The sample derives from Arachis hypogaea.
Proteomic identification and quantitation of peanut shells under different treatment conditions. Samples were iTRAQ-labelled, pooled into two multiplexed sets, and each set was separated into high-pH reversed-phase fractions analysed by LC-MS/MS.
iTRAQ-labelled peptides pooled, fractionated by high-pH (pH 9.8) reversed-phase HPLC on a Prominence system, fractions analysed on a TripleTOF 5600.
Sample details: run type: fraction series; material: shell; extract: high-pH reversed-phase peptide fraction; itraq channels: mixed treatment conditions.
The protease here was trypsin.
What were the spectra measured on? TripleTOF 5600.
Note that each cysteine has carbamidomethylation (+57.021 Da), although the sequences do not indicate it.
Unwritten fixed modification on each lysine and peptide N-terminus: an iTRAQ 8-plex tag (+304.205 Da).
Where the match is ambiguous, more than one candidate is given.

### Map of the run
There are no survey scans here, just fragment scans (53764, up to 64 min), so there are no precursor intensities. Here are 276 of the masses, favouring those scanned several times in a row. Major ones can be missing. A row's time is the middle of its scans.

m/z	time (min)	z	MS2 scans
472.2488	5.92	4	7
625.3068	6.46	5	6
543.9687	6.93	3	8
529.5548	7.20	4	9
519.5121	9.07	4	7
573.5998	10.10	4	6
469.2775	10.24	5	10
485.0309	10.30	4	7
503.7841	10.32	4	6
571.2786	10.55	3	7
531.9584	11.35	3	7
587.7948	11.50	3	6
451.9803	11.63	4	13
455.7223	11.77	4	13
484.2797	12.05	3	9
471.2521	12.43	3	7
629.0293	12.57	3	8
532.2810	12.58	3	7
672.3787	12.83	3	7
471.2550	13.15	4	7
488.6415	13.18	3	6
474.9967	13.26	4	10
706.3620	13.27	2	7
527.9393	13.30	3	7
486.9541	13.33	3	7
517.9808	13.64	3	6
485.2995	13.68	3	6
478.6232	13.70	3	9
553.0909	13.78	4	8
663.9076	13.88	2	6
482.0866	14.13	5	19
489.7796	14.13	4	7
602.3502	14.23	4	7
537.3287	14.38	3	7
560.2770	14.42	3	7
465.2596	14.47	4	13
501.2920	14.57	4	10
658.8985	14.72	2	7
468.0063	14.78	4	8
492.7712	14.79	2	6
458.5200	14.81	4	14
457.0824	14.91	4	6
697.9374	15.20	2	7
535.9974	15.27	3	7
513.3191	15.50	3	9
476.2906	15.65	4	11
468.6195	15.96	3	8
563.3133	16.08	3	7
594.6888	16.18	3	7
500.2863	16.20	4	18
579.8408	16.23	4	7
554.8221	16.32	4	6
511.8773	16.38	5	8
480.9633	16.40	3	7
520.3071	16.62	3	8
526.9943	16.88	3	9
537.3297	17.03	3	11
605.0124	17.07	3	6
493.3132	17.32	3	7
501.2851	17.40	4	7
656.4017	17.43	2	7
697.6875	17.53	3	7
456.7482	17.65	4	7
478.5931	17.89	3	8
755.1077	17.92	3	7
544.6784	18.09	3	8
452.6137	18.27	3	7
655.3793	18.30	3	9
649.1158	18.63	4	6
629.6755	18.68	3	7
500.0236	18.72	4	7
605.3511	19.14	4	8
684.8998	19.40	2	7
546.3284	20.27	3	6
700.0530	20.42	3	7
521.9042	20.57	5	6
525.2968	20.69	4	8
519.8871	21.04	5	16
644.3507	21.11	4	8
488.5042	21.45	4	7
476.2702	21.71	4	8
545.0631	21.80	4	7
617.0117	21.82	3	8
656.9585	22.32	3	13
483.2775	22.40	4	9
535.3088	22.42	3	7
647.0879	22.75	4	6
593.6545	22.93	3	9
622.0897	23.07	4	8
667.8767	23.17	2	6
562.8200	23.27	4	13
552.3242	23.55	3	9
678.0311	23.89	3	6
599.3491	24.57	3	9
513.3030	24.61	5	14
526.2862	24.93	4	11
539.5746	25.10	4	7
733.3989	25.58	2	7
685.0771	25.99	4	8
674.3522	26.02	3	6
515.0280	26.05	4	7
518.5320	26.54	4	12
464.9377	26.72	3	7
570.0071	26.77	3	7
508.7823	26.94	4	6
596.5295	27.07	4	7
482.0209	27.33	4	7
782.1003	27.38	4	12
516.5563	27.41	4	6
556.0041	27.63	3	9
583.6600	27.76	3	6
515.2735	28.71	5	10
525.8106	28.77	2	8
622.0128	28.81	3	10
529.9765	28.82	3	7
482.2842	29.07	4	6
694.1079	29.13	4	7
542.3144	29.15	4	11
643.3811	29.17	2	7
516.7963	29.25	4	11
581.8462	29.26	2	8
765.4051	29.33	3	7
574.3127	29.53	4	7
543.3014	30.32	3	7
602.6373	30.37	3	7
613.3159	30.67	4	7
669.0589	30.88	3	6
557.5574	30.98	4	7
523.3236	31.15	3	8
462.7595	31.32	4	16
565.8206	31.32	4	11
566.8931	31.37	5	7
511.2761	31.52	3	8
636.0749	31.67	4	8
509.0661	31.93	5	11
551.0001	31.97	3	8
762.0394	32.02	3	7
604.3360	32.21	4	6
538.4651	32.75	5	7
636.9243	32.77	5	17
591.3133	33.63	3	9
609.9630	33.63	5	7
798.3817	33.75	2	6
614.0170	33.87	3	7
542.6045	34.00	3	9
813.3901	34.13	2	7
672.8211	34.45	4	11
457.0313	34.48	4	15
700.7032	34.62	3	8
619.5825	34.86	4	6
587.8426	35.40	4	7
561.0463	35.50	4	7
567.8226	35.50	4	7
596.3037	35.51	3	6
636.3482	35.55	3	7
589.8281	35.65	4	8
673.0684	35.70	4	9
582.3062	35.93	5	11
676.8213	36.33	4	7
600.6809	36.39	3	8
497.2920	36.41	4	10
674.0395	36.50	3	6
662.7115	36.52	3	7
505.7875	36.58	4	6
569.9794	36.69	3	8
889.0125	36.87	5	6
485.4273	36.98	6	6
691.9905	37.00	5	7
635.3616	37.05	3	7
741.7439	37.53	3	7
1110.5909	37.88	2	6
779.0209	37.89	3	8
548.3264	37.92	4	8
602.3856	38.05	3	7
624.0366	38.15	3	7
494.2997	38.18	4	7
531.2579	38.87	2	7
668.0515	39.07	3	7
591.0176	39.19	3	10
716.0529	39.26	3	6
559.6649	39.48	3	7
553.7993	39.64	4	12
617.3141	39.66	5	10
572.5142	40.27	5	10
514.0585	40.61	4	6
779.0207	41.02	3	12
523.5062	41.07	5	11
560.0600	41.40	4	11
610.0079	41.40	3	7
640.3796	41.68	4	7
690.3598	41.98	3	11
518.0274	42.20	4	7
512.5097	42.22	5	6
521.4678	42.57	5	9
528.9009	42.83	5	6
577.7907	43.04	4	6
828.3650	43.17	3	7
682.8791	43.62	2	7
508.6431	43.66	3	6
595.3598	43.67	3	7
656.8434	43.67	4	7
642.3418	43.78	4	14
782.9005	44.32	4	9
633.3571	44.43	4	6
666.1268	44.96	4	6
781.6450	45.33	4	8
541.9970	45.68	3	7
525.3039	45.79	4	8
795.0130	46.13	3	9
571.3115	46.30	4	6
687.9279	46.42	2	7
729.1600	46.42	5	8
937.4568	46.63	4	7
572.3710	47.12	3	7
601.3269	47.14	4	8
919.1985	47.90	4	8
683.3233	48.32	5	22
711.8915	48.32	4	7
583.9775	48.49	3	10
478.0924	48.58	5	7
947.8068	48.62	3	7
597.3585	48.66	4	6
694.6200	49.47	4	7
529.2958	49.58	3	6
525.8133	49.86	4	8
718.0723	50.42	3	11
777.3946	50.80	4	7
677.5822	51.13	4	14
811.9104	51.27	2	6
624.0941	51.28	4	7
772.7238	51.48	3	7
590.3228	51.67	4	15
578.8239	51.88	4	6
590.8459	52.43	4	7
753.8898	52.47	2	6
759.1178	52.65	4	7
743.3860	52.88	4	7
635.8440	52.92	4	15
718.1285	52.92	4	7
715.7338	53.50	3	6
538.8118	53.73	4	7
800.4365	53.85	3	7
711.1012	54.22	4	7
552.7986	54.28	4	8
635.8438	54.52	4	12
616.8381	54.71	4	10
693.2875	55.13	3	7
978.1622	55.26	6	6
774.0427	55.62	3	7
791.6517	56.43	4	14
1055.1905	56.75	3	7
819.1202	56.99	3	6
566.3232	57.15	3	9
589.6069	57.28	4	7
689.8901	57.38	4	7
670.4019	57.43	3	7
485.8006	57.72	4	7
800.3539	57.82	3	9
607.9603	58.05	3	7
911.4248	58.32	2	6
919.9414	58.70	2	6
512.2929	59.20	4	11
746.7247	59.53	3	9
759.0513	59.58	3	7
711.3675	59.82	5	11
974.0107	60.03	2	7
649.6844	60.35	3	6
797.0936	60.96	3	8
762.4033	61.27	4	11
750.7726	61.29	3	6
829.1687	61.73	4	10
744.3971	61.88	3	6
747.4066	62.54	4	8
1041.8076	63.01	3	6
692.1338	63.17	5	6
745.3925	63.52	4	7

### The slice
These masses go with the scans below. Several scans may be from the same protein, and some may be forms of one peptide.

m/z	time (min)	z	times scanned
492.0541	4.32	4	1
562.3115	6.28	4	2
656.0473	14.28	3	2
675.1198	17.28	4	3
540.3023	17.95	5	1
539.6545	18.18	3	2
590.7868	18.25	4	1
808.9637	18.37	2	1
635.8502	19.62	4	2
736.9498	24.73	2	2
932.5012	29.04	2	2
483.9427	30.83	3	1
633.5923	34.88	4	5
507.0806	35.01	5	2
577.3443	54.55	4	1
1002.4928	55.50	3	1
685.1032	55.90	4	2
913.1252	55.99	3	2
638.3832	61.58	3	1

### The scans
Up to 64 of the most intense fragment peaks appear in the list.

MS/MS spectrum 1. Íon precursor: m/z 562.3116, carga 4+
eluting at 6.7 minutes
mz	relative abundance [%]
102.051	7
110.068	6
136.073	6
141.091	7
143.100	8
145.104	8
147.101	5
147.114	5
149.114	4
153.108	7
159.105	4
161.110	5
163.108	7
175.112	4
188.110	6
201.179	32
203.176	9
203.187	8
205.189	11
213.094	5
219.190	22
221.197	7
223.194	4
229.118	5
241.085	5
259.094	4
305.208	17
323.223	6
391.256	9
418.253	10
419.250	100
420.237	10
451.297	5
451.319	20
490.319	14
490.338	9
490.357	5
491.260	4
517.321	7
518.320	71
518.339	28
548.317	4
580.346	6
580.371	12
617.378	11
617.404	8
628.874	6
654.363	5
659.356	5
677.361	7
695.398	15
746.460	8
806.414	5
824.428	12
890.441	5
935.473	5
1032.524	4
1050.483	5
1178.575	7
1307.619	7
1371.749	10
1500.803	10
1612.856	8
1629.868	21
Fragment ions: y_1 (451.32), y_2 (580.37), y_3 (695.40), y_4 (824.43), y_5²⁺ (628.87), b_1 (419.25), b_2 (518.32), b_3 (617.40), y_4-H2O (806.41), a_1 (391.26), a_2 (490.34)
First choice: NVVEENKEDEK selected as M+1
How sure: 65%
Could also be: NVVEEN(deam)KEDEK (25%)
Protein: MBD domain-containing protein (Ahy_B01g055378, A0A445AW10)

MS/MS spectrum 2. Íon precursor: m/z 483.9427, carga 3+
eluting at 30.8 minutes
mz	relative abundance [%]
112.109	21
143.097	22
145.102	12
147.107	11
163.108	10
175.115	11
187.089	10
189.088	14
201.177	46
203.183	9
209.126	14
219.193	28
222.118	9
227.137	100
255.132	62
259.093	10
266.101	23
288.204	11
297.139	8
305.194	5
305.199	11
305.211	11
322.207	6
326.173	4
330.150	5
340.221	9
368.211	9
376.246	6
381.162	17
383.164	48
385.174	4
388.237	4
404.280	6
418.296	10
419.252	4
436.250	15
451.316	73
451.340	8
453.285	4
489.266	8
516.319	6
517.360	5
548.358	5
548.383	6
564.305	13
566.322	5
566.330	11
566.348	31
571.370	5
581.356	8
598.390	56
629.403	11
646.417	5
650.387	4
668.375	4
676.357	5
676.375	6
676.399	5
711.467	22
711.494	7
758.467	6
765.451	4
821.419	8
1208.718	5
Fragment ions: y_2 (288.20), y_4 (516.32), y_5 (629.40), b_1 (436.25), b_2 (564.31), b_4 (821.42)
First choice: MQQEILDLR
How sure: 90%
Protein: Uncharacterized protein (Ahy_B10g100351, A0A444WWG5)

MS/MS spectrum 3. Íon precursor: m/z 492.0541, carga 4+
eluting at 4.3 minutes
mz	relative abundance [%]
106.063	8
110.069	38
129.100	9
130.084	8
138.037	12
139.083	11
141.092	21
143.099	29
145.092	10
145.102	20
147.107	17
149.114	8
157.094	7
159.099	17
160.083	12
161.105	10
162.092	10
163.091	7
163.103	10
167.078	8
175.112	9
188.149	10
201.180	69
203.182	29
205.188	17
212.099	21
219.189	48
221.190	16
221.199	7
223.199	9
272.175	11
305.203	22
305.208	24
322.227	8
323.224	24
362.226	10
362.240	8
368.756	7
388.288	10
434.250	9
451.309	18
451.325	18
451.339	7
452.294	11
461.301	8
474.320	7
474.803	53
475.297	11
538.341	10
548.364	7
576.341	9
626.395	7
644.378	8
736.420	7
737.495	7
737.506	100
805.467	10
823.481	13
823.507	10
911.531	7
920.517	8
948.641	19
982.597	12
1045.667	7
Fragment ions: y_1 (451.33), y_2 (538.34), y_5 (823.48), y_6 (920.52), b_1 (737.51), b_3²⁺ (474.80), b_4 (1045.67), y_5-H2O (805.47), tag ion (305.21)
First choice: KPNPPPTSSK
How sure: 99%
Protein: RRM domain-containing protein (Ahy_B05g074493, A0A444YZC7)

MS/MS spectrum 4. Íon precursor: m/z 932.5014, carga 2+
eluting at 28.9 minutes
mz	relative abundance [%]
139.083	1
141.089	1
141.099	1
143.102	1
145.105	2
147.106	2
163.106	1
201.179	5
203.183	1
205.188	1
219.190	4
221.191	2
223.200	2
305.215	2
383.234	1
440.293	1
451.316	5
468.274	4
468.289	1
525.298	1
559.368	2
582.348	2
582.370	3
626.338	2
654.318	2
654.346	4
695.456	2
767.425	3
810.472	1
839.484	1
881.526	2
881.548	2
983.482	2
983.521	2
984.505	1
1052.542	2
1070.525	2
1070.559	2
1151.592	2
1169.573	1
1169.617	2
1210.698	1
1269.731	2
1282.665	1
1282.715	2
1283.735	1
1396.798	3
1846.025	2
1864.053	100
Fragment ions: y_1 (451.32), y_2 (582.35), y_3 (695.46), y_5 (881.55), y_8 (1210.70), b_1 (468.27), b_2 (525.30), b_3 (654.35), b_4 (767.43), b_6 (983.48), b_7 (1070.53), b_8 (1169.62), b_9 (1282.67), b_8-H2O (1151.59), a_3 (626.34)
First choice: YGEITDSVIMK
How sure: 99%
Protein: RRM domain-containing protein (Ahy_B05g074493, A0A444YZC7)

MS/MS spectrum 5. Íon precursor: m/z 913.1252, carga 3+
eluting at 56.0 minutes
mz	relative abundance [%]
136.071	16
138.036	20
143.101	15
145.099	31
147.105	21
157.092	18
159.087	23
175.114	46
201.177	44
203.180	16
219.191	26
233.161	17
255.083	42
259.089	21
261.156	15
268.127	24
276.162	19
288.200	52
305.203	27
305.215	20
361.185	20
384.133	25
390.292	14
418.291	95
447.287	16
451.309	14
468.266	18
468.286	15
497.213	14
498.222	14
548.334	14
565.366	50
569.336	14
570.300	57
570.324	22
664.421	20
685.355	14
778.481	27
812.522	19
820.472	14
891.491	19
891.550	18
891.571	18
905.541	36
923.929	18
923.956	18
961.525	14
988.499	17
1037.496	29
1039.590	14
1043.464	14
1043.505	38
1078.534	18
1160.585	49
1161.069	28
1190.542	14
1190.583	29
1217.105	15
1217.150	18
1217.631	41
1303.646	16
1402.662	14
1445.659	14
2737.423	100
Fragment ions: y_2 (276.16), y_4 (570.30), y_7 (988.50), y_15²⁺ (923.93), y_18²⁺ (1037.50), y_20²⁺ (1160.59), b_1 (418.29), b_2 (565.37), b_3 (664.42), b_5 (778.48), b_6 (891.55), y_11-NH3 (1445.66), y_19-NH3²⁺ (1078.53), FVGG internal (361.19)
First choice: IFVGGIPSTVTEDEFRDFFTR
How sure: 90%
Protein: RRM domain-containing protein (Ahy_B05g074493, A0A444YZC7)

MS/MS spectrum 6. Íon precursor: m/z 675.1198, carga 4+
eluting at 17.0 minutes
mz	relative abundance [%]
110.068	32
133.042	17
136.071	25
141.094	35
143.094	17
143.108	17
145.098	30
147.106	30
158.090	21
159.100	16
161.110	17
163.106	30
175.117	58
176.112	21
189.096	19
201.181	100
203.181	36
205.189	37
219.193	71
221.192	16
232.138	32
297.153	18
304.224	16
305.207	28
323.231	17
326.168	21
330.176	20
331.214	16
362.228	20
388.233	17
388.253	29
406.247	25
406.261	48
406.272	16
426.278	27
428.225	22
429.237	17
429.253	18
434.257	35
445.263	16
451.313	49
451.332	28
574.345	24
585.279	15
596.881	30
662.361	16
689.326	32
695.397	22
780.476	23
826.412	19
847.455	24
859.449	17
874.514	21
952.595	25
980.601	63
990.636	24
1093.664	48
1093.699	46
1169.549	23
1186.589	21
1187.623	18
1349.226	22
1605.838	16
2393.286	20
Fragment ions: y_1 (175.12), y_2 (331.21), y_3 (445.26), y_10 (1186.59), y_15²⁺ (859.45), b_2²⁺ (426.28), b_3 (980.60), b_4 (1093.70), b_5²⁺ (596.88), y_1-NH3 (158.09), y_10-NH3 (1169.55), y_10-NH3²⁺ (585.28), a_3 (952.60)
First choice: KNEIVFTAPTGEEIN(deam)NRR
How sure: 45%
Could also be: KNEIVFTAPTGEEINN(deam)RR (15%)
Protein: MBD domain-containing protein (Ahy_B01g055378, A0A445AW10), if the peptide is right

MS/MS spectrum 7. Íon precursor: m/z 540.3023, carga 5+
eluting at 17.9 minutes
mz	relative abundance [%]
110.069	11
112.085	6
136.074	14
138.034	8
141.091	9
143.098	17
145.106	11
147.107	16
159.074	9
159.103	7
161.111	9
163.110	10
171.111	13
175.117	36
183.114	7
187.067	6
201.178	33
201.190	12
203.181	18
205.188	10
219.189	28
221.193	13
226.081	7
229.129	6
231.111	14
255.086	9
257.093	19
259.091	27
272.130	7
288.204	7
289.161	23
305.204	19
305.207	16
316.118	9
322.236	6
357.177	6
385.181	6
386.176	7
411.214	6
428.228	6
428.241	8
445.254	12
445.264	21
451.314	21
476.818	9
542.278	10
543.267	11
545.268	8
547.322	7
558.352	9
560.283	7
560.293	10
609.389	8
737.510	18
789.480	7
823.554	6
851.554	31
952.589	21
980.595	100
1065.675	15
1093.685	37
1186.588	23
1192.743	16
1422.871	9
Fragment ions: y_1 (175.12), y_3 (445.26), y_4 (560.29), y_9²⁺ (545.27), y_10 (1186.59), b_1 (737.51), b_2 (851.55), b_3 (980.60), b_4 (1093.69), b_5 (1192.74), y_3-NH3 (428.24), y_4-H2O (542.28), y_4-NH3 (543.27), y_4-NH3²⁺ (272.13), b_7-H2O (1422.87), a_2 (823.55), a_3 (952.59), NEI internal (357.18), N(deam)NR internal (386.18), imm R-NH3 (112.09)
First choice: KNEIVFTAPTGEEIN(deam)NRR
How sure: 90%
Could also be: KNEIVFTAPTGEEINNRR selected as M+1 (5%)
Protein: MBD domain-containing protein (Ahy_B01g055378, A0A445AW10)

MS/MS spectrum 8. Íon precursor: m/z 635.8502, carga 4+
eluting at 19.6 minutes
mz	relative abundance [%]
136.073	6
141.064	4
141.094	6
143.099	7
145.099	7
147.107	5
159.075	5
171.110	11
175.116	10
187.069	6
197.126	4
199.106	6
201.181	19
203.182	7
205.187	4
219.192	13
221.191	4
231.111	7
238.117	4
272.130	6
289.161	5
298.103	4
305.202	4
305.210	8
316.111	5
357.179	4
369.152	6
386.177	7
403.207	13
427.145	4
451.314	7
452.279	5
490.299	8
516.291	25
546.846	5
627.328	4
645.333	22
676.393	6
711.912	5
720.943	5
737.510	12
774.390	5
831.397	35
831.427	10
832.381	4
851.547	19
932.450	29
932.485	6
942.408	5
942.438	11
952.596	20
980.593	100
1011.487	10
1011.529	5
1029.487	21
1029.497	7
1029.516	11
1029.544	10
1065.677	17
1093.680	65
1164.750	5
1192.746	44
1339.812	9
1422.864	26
Against scan 7, this peptide measures about 157.10 Da lighter. Shared peaks include that scan's b_1, b_2, b_3, b_4, b_5 and y_1. Shifted by that mass: that scan's y_10 to 1029.50 (y_9 here).
Fragment ions: y_1 (175.12), y_2 (289.16), y_3 (403.21), y_4 (516.29), y_5 (645.33), y_6 (774.39), y_7 (831.40), y_8 (932.45), y_9 (1029.50), b_1 (737.51), b_2 (851.55), b_3 (980.59), b_4 (1093.68), b_5 (1192.75), b_6 (1339.81), b_7²⁺ (720.94), y_2-NH3 (272.13), y_3-NH3 (386.18), y_5-H2O (627.33), y_9-H2O (1011.49), b_7-H2O (1422.86), a_3 (952.60), a_5 (1164.75), TG internal (159.08), GE internal (187.07), PT internal (199.11), GEE-H2O internal (298.10), GEE internal (316.11), NEI internal (357.18)
First choice: KNEIVFTAPTGEEINNR
How sure: 99%
Protein: MBD domain-containing protein (Ahy_B01g055378, A0A445AW10)

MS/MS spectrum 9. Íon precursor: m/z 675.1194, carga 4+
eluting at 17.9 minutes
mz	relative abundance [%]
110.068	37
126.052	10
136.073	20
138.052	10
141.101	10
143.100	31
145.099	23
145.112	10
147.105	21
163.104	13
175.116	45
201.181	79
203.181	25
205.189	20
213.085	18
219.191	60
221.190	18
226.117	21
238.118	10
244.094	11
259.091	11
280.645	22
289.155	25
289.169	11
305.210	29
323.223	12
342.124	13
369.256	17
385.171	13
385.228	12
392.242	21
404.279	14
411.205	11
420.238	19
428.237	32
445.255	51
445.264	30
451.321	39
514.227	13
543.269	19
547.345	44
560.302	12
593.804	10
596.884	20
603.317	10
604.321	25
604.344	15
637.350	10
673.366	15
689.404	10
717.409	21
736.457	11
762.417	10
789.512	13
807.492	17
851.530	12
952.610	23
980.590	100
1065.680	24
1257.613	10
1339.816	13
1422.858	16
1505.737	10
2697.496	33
The same neutral mass as scan 7, in a different charge state and at about the same time. The peaks in common include scan 7's b_3, y_1 and y_3.
Fragment ions: y_1 (175.12), y_3 (445.26), y_4²⁺ (280.65), y_5 (673.37), y_10²⁺ (593.80), y_11 (1257.61), y_13 (1505.74), b_1²⁺ (369.26), b_3 (980.59), b_4²⁺ (547.35), b_5²⁺ (596.88), b_6 (1339.82), y_3-NH3 (428.24), y_4-NH3 (543.27), b_7-H2O (1422.86), a_3 (952.61), PTGE internal (385.17), tag ion (305.21)
First choice: KNEIVFTAPTGEEIN(deam)NRR
How sure: 98%
Protein: MBD domain-containing protein (Ahy_B01g055378, A0A445AW10)

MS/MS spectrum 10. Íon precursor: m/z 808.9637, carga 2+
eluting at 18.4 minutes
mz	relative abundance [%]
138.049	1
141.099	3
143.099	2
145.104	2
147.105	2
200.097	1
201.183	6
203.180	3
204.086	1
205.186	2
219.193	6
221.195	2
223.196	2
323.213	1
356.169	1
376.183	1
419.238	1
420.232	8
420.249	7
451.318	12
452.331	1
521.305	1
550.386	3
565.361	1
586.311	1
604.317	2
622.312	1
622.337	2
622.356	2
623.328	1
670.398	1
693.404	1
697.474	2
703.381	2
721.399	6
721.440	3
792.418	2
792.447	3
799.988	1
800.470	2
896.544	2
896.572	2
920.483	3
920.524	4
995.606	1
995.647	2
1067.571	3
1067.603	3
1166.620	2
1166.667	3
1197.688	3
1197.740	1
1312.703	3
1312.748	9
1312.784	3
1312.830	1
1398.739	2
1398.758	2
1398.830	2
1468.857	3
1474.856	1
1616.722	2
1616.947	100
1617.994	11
Fragment ions: y_1 (451.32), y_2 (550.39), y_5 (896.54), y_6 (995.61), y_8 (1197.69), b_1 (420.23), b_3 (622.34), b_4 (721.40), b_5 (792.45), b_6 (920.48), b_7 (1067.57), b_8 (1166.62), b_3-H2O (604.32), b_4-H2O (703.38), a_4 (693.40), p-NH3²⁺ (800.47), p (1616.95)
First choice: DTTVAQFVK
How sure: 99%
Protein: RRM domain-containing protein (Ahy_B05g074493, A0A444YZC7)

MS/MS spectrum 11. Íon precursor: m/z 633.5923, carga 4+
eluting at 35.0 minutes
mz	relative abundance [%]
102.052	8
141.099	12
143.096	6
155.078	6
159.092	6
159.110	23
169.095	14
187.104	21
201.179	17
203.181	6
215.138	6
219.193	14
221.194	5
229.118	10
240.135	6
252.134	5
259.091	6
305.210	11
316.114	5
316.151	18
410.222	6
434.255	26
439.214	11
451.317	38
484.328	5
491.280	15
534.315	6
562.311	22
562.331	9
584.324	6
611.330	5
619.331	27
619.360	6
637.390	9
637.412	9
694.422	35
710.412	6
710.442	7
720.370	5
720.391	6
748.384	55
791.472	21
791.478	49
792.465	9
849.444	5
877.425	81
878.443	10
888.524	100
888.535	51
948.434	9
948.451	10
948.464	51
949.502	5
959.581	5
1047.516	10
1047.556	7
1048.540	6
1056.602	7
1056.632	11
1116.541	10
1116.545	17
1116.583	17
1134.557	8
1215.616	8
Fragment ions: y_1 (451.32), y_2 (637.39), y_3 (694.42), y_4 (791.47), y_5 (888.52), y_6 (959.58), y_7 (1056.60), y_12²⁺ (792.47), b_1 (434.26), b_2 (491.28), b_3 (562.31), b_4 (619.33), b_5 (748.38), b_6 (877.43), b_7 (948.45), b_8 (1047.52), b_9 (1134.56), b_9-H2O (1116.55), b_10-H2O (1215.62), a_3 (534.32), VE internal (229.12), PPG internal (252.13), EE internal (259.09), GEE internal (316.11), SVE internal (316.15), imm W (159.09), tag ion (305.21)
First choice: EGAGEEAVSVELPAPPGWK
How sure: 99%
Protein: MBD domain-containing protein (Ahy_B01g055378, A0A445AW10)

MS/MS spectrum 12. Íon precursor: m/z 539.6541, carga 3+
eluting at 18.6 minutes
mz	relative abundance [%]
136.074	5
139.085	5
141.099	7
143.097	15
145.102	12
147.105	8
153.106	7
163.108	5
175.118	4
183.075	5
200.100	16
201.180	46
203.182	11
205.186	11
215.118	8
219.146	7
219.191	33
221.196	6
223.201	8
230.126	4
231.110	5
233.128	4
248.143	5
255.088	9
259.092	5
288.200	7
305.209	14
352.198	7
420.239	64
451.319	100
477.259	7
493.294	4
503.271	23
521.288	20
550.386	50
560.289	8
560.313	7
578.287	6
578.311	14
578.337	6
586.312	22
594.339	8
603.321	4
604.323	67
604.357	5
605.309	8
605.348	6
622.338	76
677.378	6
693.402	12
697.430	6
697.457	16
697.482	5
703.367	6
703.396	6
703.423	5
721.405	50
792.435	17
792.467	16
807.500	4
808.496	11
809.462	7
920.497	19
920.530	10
The same neutral mass as scan 10, at another charge and at about the same time. Shared peaks include scan 10's b_1, b_3, b_4, b_5, b_6, y_1 and y_2.
Fragment ions: y_1 (451.32), y_2 (550.39), y_3 (697.46), b_1 (420.24), b_2 (521.29), b_3 (622.34), b_4 (721.41), b_5 (792.44), b_6 (920.50), y_4-H2O (807.50), y_4-NH3 (808.50), b_2-H2O (503.27), b_3-H2O (604.32), b_4-H2O (703.40), a_2 (493.29), a_3 (594.34)
First choice: DTTVAQFVK
How sure: 99%
Protein: RRM domain-containing protein (Ahy_B05g074493, A0A444YZC7)

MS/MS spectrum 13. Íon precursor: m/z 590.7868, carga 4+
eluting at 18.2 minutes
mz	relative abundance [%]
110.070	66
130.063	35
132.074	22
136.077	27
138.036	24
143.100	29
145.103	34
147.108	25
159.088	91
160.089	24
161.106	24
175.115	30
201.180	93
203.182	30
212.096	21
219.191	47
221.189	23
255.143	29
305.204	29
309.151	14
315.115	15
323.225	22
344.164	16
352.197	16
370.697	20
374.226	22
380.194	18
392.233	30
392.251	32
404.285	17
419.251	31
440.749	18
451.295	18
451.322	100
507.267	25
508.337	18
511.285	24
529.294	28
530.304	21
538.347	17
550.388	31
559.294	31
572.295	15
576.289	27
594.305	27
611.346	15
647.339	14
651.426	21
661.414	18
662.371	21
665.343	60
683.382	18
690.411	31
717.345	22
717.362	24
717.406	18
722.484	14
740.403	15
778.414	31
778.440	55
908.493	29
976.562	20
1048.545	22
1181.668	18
Fragment ions: y_1 (175.12), y_5 (559.29), y_7 (717.35), b_1 (392.25), b_2 (529.29), b_4 (683.38), b_5 (740.40), b_5²⁺ (370.70), b_7 (908.49), y_2-NH3 (255.14), b_2-H2O (511.29), b_9-H2O (1048.55), PGGPA internal (380.19), imm H (110.07)
First choice: SHPGGPAASEFDWGTGETPR
How sure: 90%
Protein: MBD domain-containing protein (Ahy_B01g055378, A0A445AW10)

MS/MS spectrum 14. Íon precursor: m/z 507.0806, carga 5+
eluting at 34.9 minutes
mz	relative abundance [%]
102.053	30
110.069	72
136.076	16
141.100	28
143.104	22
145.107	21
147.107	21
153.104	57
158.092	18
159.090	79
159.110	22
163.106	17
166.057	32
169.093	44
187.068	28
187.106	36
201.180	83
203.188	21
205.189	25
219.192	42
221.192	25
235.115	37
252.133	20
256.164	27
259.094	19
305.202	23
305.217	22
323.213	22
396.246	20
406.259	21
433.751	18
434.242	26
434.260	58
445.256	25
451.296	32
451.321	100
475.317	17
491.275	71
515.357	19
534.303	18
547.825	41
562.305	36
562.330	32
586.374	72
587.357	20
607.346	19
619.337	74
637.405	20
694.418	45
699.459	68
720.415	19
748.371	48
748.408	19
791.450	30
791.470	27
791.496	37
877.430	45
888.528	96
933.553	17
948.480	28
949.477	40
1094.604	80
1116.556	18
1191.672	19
Same neutral mass as scan 11, in a different charge state and at about the same time. Shared peaks include scan 11's b_4, b_5, b_6, y_1, y_2, y_3, y_4 and y_5.
Fragment ions: y_1 (451.32), y_2 (637.41), y_3 (694.42), y_4 (791.47), y_4²⁺ (396.25), y_5 (888.53), b_1 (434.26), b_2 (491.28), b_3 (562.31), b_4 (619.34), b_5 (748.37), b_6 (877.43), b_9-H2O (1116.56), a_1 (406.26), PPG internal (252.13), imm W (159.09)
First choice: EGAGEEAVSVELPAPPGWK
How sure: 99%
Protein: MBD domain-containing protein (Ahy_B01g055378, A0A445AW10)

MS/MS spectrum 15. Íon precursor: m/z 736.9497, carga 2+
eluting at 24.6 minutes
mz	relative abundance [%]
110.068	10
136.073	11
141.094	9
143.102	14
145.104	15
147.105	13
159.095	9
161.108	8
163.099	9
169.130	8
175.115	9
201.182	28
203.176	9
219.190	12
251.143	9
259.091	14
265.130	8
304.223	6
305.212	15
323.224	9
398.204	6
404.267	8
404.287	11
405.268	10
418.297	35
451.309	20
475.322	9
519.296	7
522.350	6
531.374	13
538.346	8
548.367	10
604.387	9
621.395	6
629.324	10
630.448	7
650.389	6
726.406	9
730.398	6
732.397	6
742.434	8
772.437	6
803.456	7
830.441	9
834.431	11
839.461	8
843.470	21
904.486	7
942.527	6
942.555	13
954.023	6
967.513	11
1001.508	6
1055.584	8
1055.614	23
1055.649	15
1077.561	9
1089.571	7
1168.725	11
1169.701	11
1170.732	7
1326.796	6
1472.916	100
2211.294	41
Fragment ions: y_1 (175.12), y_6 (629.32), y_7 (742.43), y_8 (843.47), y_9 (942.53), y_10 (1055.61), b_1 (418.30), b_2 (531.37), b_3 (630.45), b_9 (1170.73), y_10-H2O²⁺ (519.30), tag ion (305.21)
First choice: IIVTLPATGQR
How sure: 99%
Protein: RRM domain-containing protein (Ahy_B05g074493, A0A444YZC7)

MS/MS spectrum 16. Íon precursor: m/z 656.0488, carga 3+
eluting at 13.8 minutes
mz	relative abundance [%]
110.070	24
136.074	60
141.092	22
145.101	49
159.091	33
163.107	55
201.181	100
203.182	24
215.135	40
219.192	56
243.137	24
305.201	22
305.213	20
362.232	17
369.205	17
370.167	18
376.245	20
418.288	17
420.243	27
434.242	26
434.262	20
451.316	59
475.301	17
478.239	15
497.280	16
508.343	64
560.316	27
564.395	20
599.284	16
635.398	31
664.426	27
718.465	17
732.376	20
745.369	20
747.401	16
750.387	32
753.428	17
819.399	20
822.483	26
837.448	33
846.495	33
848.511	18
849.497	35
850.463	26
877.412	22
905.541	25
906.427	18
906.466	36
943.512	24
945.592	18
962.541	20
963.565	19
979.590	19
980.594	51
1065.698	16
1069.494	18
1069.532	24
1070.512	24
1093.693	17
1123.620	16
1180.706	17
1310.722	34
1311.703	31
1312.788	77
Fragment ions: y_1 (451.32), y_2 (508.34), y_4 (664.43), y_6 (848.51), y_7 (905.54), b_1 (420.24), b_4 (750.39), b_6 (962.54), b_4-H2O (732.38), tag ion (305.21)
First choice: DQTTVIVGPSGVGK
How sure: 99%
Protein: EngC GTPase domain-containing protein (Ahy_B10g101576, A0A444WZT1)

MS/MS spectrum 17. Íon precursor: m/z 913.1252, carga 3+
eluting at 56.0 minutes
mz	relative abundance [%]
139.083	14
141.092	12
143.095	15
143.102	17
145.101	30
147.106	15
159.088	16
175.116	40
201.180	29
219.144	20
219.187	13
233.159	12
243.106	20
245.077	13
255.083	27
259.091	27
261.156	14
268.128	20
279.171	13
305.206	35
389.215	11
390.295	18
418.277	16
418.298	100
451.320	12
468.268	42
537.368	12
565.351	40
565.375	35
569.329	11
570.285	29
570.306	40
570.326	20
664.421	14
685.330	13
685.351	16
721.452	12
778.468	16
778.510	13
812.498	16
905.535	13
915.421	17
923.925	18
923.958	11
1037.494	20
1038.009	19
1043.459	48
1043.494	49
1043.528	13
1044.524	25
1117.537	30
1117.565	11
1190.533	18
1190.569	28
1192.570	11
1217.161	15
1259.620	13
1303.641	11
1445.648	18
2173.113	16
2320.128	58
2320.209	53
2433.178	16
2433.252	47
Same precursor as scan 5 and at about the same time. The peaks in common include scan 5's b_1, b_2, b_3, b_5, y_4, y_15²⁺ and y_18²⁺.
Fragment ions: y_1 (175.12), y_4 (570.31), y_5 (685.33), y_8 (1117.54), y_15²⁺ (923.93), y_18²⁺ (1037.49), y_20 (2320.13), b_1 (418.30), b_2 (565.38), b_3 (664.42), b_4 (721.45), b_5 (778.47), y_11-NH3 (1445.65), y_15-NH3²⁺ (915.42), a_1 (390.30), a_2 (537.37)
First choice: IFVGGIPSTVTEDEFRDFFTR
How sure: 99%
Protein: RRM domain-containing protein (Ahy_B05g074493, A0A444YZC7)

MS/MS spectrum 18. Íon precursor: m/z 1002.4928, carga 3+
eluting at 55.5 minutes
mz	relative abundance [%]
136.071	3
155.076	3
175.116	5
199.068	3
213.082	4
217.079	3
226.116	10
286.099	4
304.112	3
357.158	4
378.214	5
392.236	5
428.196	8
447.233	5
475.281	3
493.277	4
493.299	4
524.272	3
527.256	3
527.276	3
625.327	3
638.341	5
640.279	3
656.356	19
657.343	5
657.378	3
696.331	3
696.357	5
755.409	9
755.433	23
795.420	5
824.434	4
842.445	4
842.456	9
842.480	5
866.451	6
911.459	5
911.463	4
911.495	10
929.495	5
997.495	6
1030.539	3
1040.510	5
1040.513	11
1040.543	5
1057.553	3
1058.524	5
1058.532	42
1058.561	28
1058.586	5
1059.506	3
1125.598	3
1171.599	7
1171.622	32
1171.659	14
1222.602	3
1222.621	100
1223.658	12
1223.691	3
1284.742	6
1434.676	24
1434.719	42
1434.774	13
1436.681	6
Fragment ions: y_1 (175.12), y_3 (524.27), y_5 (696.36), y_6 (795.42), y_7 (866.45), y_8 (997.50), y_11 (1222.60), y_13 (1434.68), b_2 (493.30), b_3 (656.36), b_4 (755.43), b_5 (842.46), b_6 (929.50), b_7 (1058.53), b_8 (1171.62), b_2-H2O (475.28), b_3-H2O (638.34), b_5-H2O (824.43), b_6-H2O (911.46), b_7-H2O (1040.51), a_7 (1030.54), SSE internal (304.11), PGAM internal (357.16), PGAMA internal (428.20)
First choice: STYVSSELLSTVPDPGAMAVATWYR
How sure: 99%
Protein: DhaL domain-containing protein (Ahy_B05g075609, A0A444Z1J4)

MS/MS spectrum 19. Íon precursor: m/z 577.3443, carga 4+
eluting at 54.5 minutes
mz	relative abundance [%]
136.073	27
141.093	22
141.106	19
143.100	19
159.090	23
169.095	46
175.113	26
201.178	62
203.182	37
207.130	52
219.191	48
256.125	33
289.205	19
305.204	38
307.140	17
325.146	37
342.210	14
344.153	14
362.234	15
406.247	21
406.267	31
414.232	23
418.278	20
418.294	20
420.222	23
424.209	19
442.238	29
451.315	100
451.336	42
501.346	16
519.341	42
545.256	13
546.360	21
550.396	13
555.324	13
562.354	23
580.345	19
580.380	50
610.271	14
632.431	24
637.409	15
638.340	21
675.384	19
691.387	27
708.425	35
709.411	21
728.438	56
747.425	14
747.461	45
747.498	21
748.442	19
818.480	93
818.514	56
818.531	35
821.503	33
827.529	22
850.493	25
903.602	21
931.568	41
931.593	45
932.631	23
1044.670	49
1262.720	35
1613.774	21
Fragment ions: y_1 (451.32), y_3 (708.43), y_4 (821.50), y_9 (1262.72), b_1 (406.27), b_2 (519.34), b_3 (632.43), b_4 (747.46), b_5 (818.48), b_6 (931.57), b_7 (1044.67), y_2-H2O (562.35), y_3-NH3 (691.39)
First choice: TLLDALLPASSVLQEK
How sure: 99%
Protein: DhaL domain-containing protein (Ahy_B05g075609, A0A444Z1J4)

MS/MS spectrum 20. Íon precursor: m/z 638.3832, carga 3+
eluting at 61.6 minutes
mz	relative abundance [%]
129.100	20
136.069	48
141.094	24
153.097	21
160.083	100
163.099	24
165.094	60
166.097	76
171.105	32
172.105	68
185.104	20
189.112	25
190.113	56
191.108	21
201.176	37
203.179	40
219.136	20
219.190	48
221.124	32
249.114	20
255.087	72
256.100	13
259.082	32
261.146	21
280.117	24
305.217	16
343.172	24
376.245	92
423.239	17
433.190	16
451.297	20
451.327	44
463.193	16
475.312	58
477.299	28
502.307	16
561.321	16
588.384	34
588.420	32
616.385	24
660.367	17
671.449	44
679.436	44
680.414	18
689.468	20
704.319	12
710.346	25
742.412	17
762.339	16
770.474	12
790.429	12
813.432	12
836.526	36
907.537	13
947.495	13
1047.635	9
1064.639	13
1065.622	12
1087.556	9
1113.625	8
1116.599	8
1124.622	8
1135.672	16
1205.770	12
Fragment ions: y_1 (451.33), y_3 (679.44), b_1 (376.25), b_5 (836.53), b_7 (1064.64), b_8 (1135.67), b_4-H2O (671.45), tag ion (305.22)
First choice: AVITFLDAVLDK
How sure: 99%
Protein: RNA cytidine acetyltransferase (Ahy_A03g011984, A0A445DS91)

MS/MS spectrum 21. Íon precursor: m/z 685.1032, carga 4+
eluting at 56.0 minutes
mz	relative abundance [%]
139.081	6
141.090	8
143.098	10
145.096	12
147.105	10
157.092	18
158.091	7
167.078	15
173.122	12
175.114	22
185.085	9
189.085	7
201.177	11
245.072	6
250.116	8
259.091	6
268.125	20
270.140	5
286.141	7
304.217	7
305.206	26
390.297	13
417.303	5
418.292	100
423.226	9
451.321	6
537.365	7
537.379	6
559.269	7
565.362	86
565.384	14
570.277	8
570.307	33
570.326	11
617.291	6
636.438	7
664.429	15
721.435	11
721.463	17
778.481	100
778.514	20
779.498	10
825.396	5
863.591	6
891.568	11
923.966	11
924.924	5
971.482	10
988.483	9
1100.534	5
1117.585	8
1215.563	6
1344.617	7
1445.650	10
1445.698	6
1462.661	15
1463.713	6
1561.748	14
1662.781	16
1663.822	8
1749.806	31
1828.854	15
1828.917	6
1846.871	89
Same neutral mass as scan 5, at another charge and at about the same time. Shared peaks include that scan's b_1, b_2, b_3, b_5, b_6, y_4 and y_7.
Fragment ions: y_4 (570.31), y_7 (988.48), y_8²⁺ (559.27), y_11 (1462.66), y_12 (1561.75), y_13 (1662.78), y_14 (1749.81), y_15 (1846.87), b_1 (418.29), b_2 (565.36), b_3 (664.43), b_4 (721.46), b_5 (778.48), b_6 (891.57), y_1-NH3 (158.09), y_7-NH3 (971.48), y_8-NH3 (1100.53), y_9-NH3 (1215.56), y_11-NH3 (1445.65), y_15-H2O (1828.85), a_1 (390.30), a_2 (537.37), a_3 (636.44), PST internal (286.14)
First choice: IFVGGIPSTVTEDEFRDFFTR
How sure: 99%
Protein: RRM domain-containing protein (Ahy_B05g074493, A0A444YZC7)

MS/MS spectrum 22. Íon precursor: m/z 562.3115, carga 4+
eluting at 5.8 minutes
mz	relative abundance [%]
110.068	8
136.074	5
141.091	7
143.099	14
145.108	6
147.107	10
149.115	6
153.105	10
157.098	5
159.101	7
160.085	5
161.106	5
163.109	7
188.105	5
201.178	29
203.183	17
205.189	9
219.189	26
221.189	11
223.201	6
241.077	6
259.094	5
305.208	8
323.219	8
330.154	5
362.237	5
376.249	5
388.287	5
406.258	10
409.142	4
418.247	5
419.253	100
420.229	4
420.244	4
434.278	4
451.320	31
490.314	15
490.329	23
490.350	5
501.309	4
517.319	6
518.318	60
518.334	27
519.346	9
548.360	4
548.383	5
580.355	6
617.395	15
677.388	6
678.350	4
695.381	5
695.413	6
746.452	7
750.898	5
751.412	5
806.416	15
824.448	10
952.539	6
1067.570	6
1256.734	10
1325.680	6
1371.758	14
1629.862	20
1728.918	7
Fragment ions: y_1 (451.32), y_2 (580.36), y_3 (695.38), y_5 (1256.73), y_6 (1371.76), y_7²⁺ (750.90), y_8 (1629.86), y_9 (1728.92), b_1 (419.25), b_2 (518.32), b_3 (617.40), y_3-H2O (677.39), y_3-NH3 (678.35), y_4-H2O (806.42), a_2 (490.33), EE internal (259.09)
First choice: NVVEEN(deam)KEDEK
How sure: 65%
Could also be: NVVEENKEDEK selected as M+1 (35%)
Protein: MBD domain-containing protein (Ahy_B01g055378, A0A445AW10)

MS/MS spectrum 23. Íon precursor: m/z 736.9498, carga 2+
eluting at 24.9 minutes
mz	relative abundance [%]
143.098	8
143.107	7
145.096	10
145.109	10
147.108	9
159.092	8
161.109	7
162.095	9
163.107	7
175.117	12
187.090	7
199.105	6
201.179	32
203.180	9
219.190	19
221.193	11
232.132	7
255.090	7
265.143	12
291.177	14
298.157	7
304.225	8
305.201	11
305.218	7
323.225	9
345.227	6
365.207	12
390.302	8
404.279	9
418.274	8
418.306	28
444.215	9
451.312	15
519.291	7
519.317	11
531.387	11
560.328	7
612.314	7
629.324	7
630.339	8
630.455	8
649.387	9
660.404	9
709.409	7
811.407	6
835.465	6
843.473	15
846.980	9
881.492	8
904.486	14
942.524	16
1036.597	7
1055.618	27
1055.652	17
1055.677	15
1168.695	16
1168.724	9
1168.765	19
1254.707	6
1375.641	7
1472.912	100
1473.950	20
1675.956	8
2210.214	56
The same precursor as scan 15 and at about the same time. Shared peaks include that scan's b_2, b_3, y_1, y_8, y_9 and y_10.
Fragment ions: y_1 (175.12), y_8 (843.47), y_9 (942.52), y_10 (1055.62), b_2 (531.39), b_3 (630.46), y_4-NH3 (444.22), y_6-NH3 (612.31), y_10-H2O²⁺ (519.32), a_1 (390.30), p (1472.91)
First choice: IIVTLPATGQR
How sure: 90%
Protein: RRM domain-containing protein (Ahy_B05g074493, A0A444YZC7)

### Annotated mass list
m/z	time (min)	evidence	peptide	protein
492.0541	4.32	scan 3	KPNPPPTSSK	RRM domain-containing protein (A0A444YZC7)
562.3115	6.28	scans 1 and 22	NVVEENKEDEK selected as M+1 (uncertain)	MBD domain-containing protein (A0A445AW10)
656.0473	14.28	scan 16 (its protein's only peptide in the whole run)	DQTTVIVGPSGVGK	EngC GTPase domain-containing protein (A0A444WZT1) (rests on one peptide)
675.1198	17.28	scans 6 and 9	KNEIVFTAPTGEEIN(deam)NRR	MBD domain-containing protein (A0A445AW10)
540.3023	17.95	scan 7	KNEIVFTAPTGEEIN(deam)NRR	MBD domain-containing protein (A0A445AW10)
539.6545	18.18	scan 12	DTTVAQFVK	RRM domain-containing protein (A0A444YZC7)
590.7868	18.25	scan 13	SHPGGPAASEFDWGTGETPR	MBD domain-containing protein (A0A445AW10)
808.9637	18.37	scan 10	DTTVAQFVK	RRM domain-containing protein (A0A444YZC7)
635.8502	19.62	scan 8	KNEIVFTAPTGEEINNR	MBD domain-containing protein (A0A445AW10)
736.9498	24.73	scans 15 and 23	IIVTLPATGQR	RRM domain-containing protein (A0A444YZC7)
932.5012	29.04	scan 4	YGEITDSVIMK	RRM domain-containing protein (A0A444YZC7)
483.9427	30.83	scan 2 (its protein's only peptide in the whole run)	MQQEILDLR	Uncharacterized protein (A0A444WWG5) (rests on one peptide)
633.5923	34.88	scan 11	EGAGEEAVSVELPAPPGWK	MBD domain-containing protein (A0A445AW10)
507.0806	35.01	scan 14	EGAGEEAVSVELPAPPGWK	MBD domain-containing protein (A0A445AW10)
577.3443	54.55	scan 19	TLLDALLPASSVLQEK	DhaL domain-containing protein (A0A444Z1J4)
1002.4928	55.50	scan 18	STYVSSELLSTVPDPGAMAVATWYR	DhaL domain-containing protein (A0A444Z1J4)
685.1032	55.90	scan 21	IFVGGIPSTVTEDEFRDFFTR	RRM domain-containing protein (A0A444YZC7)
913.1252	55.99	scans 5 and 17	IFVGGIPSTVTEDEFRDFFTR	RRM domain-containing protein (A0A444YZC7)
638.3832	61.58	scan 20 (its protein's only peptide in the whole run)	AVITFLDAVLDK	RNA cytidine acetyltransferase (A0A445DS91) (rests on one peptide)

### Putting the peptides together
- Scans 1, 7, 8, 9, 11, 13, 14 and 22: 5 peptides of MBD domain-containing protein (Ahy_B01g055378, A0A445AW10). These scans cover residues 36-54, 113-130, 138-157 and 222-232 of its 358 residues. Scan 6 may belong here too.
- Scans 3, 4, 5, 10, 12, 15, 17, 21 and 23: 5 peptides of RRM domain-containing protein (Ahy_B05g074493, A0A444YZC7). These scans cover residues 1792-1802, 2284-2292, 2297-2307, 2364-2384 and 2442-2451 of its 2781 residues.
- Scans 18 and 19: 2 peptides of DhaL domain-containing protein (Ahy_B05g075609, A0A444Z1J4). These scans cover residues 832-847 and 882-906 of its 918 residues.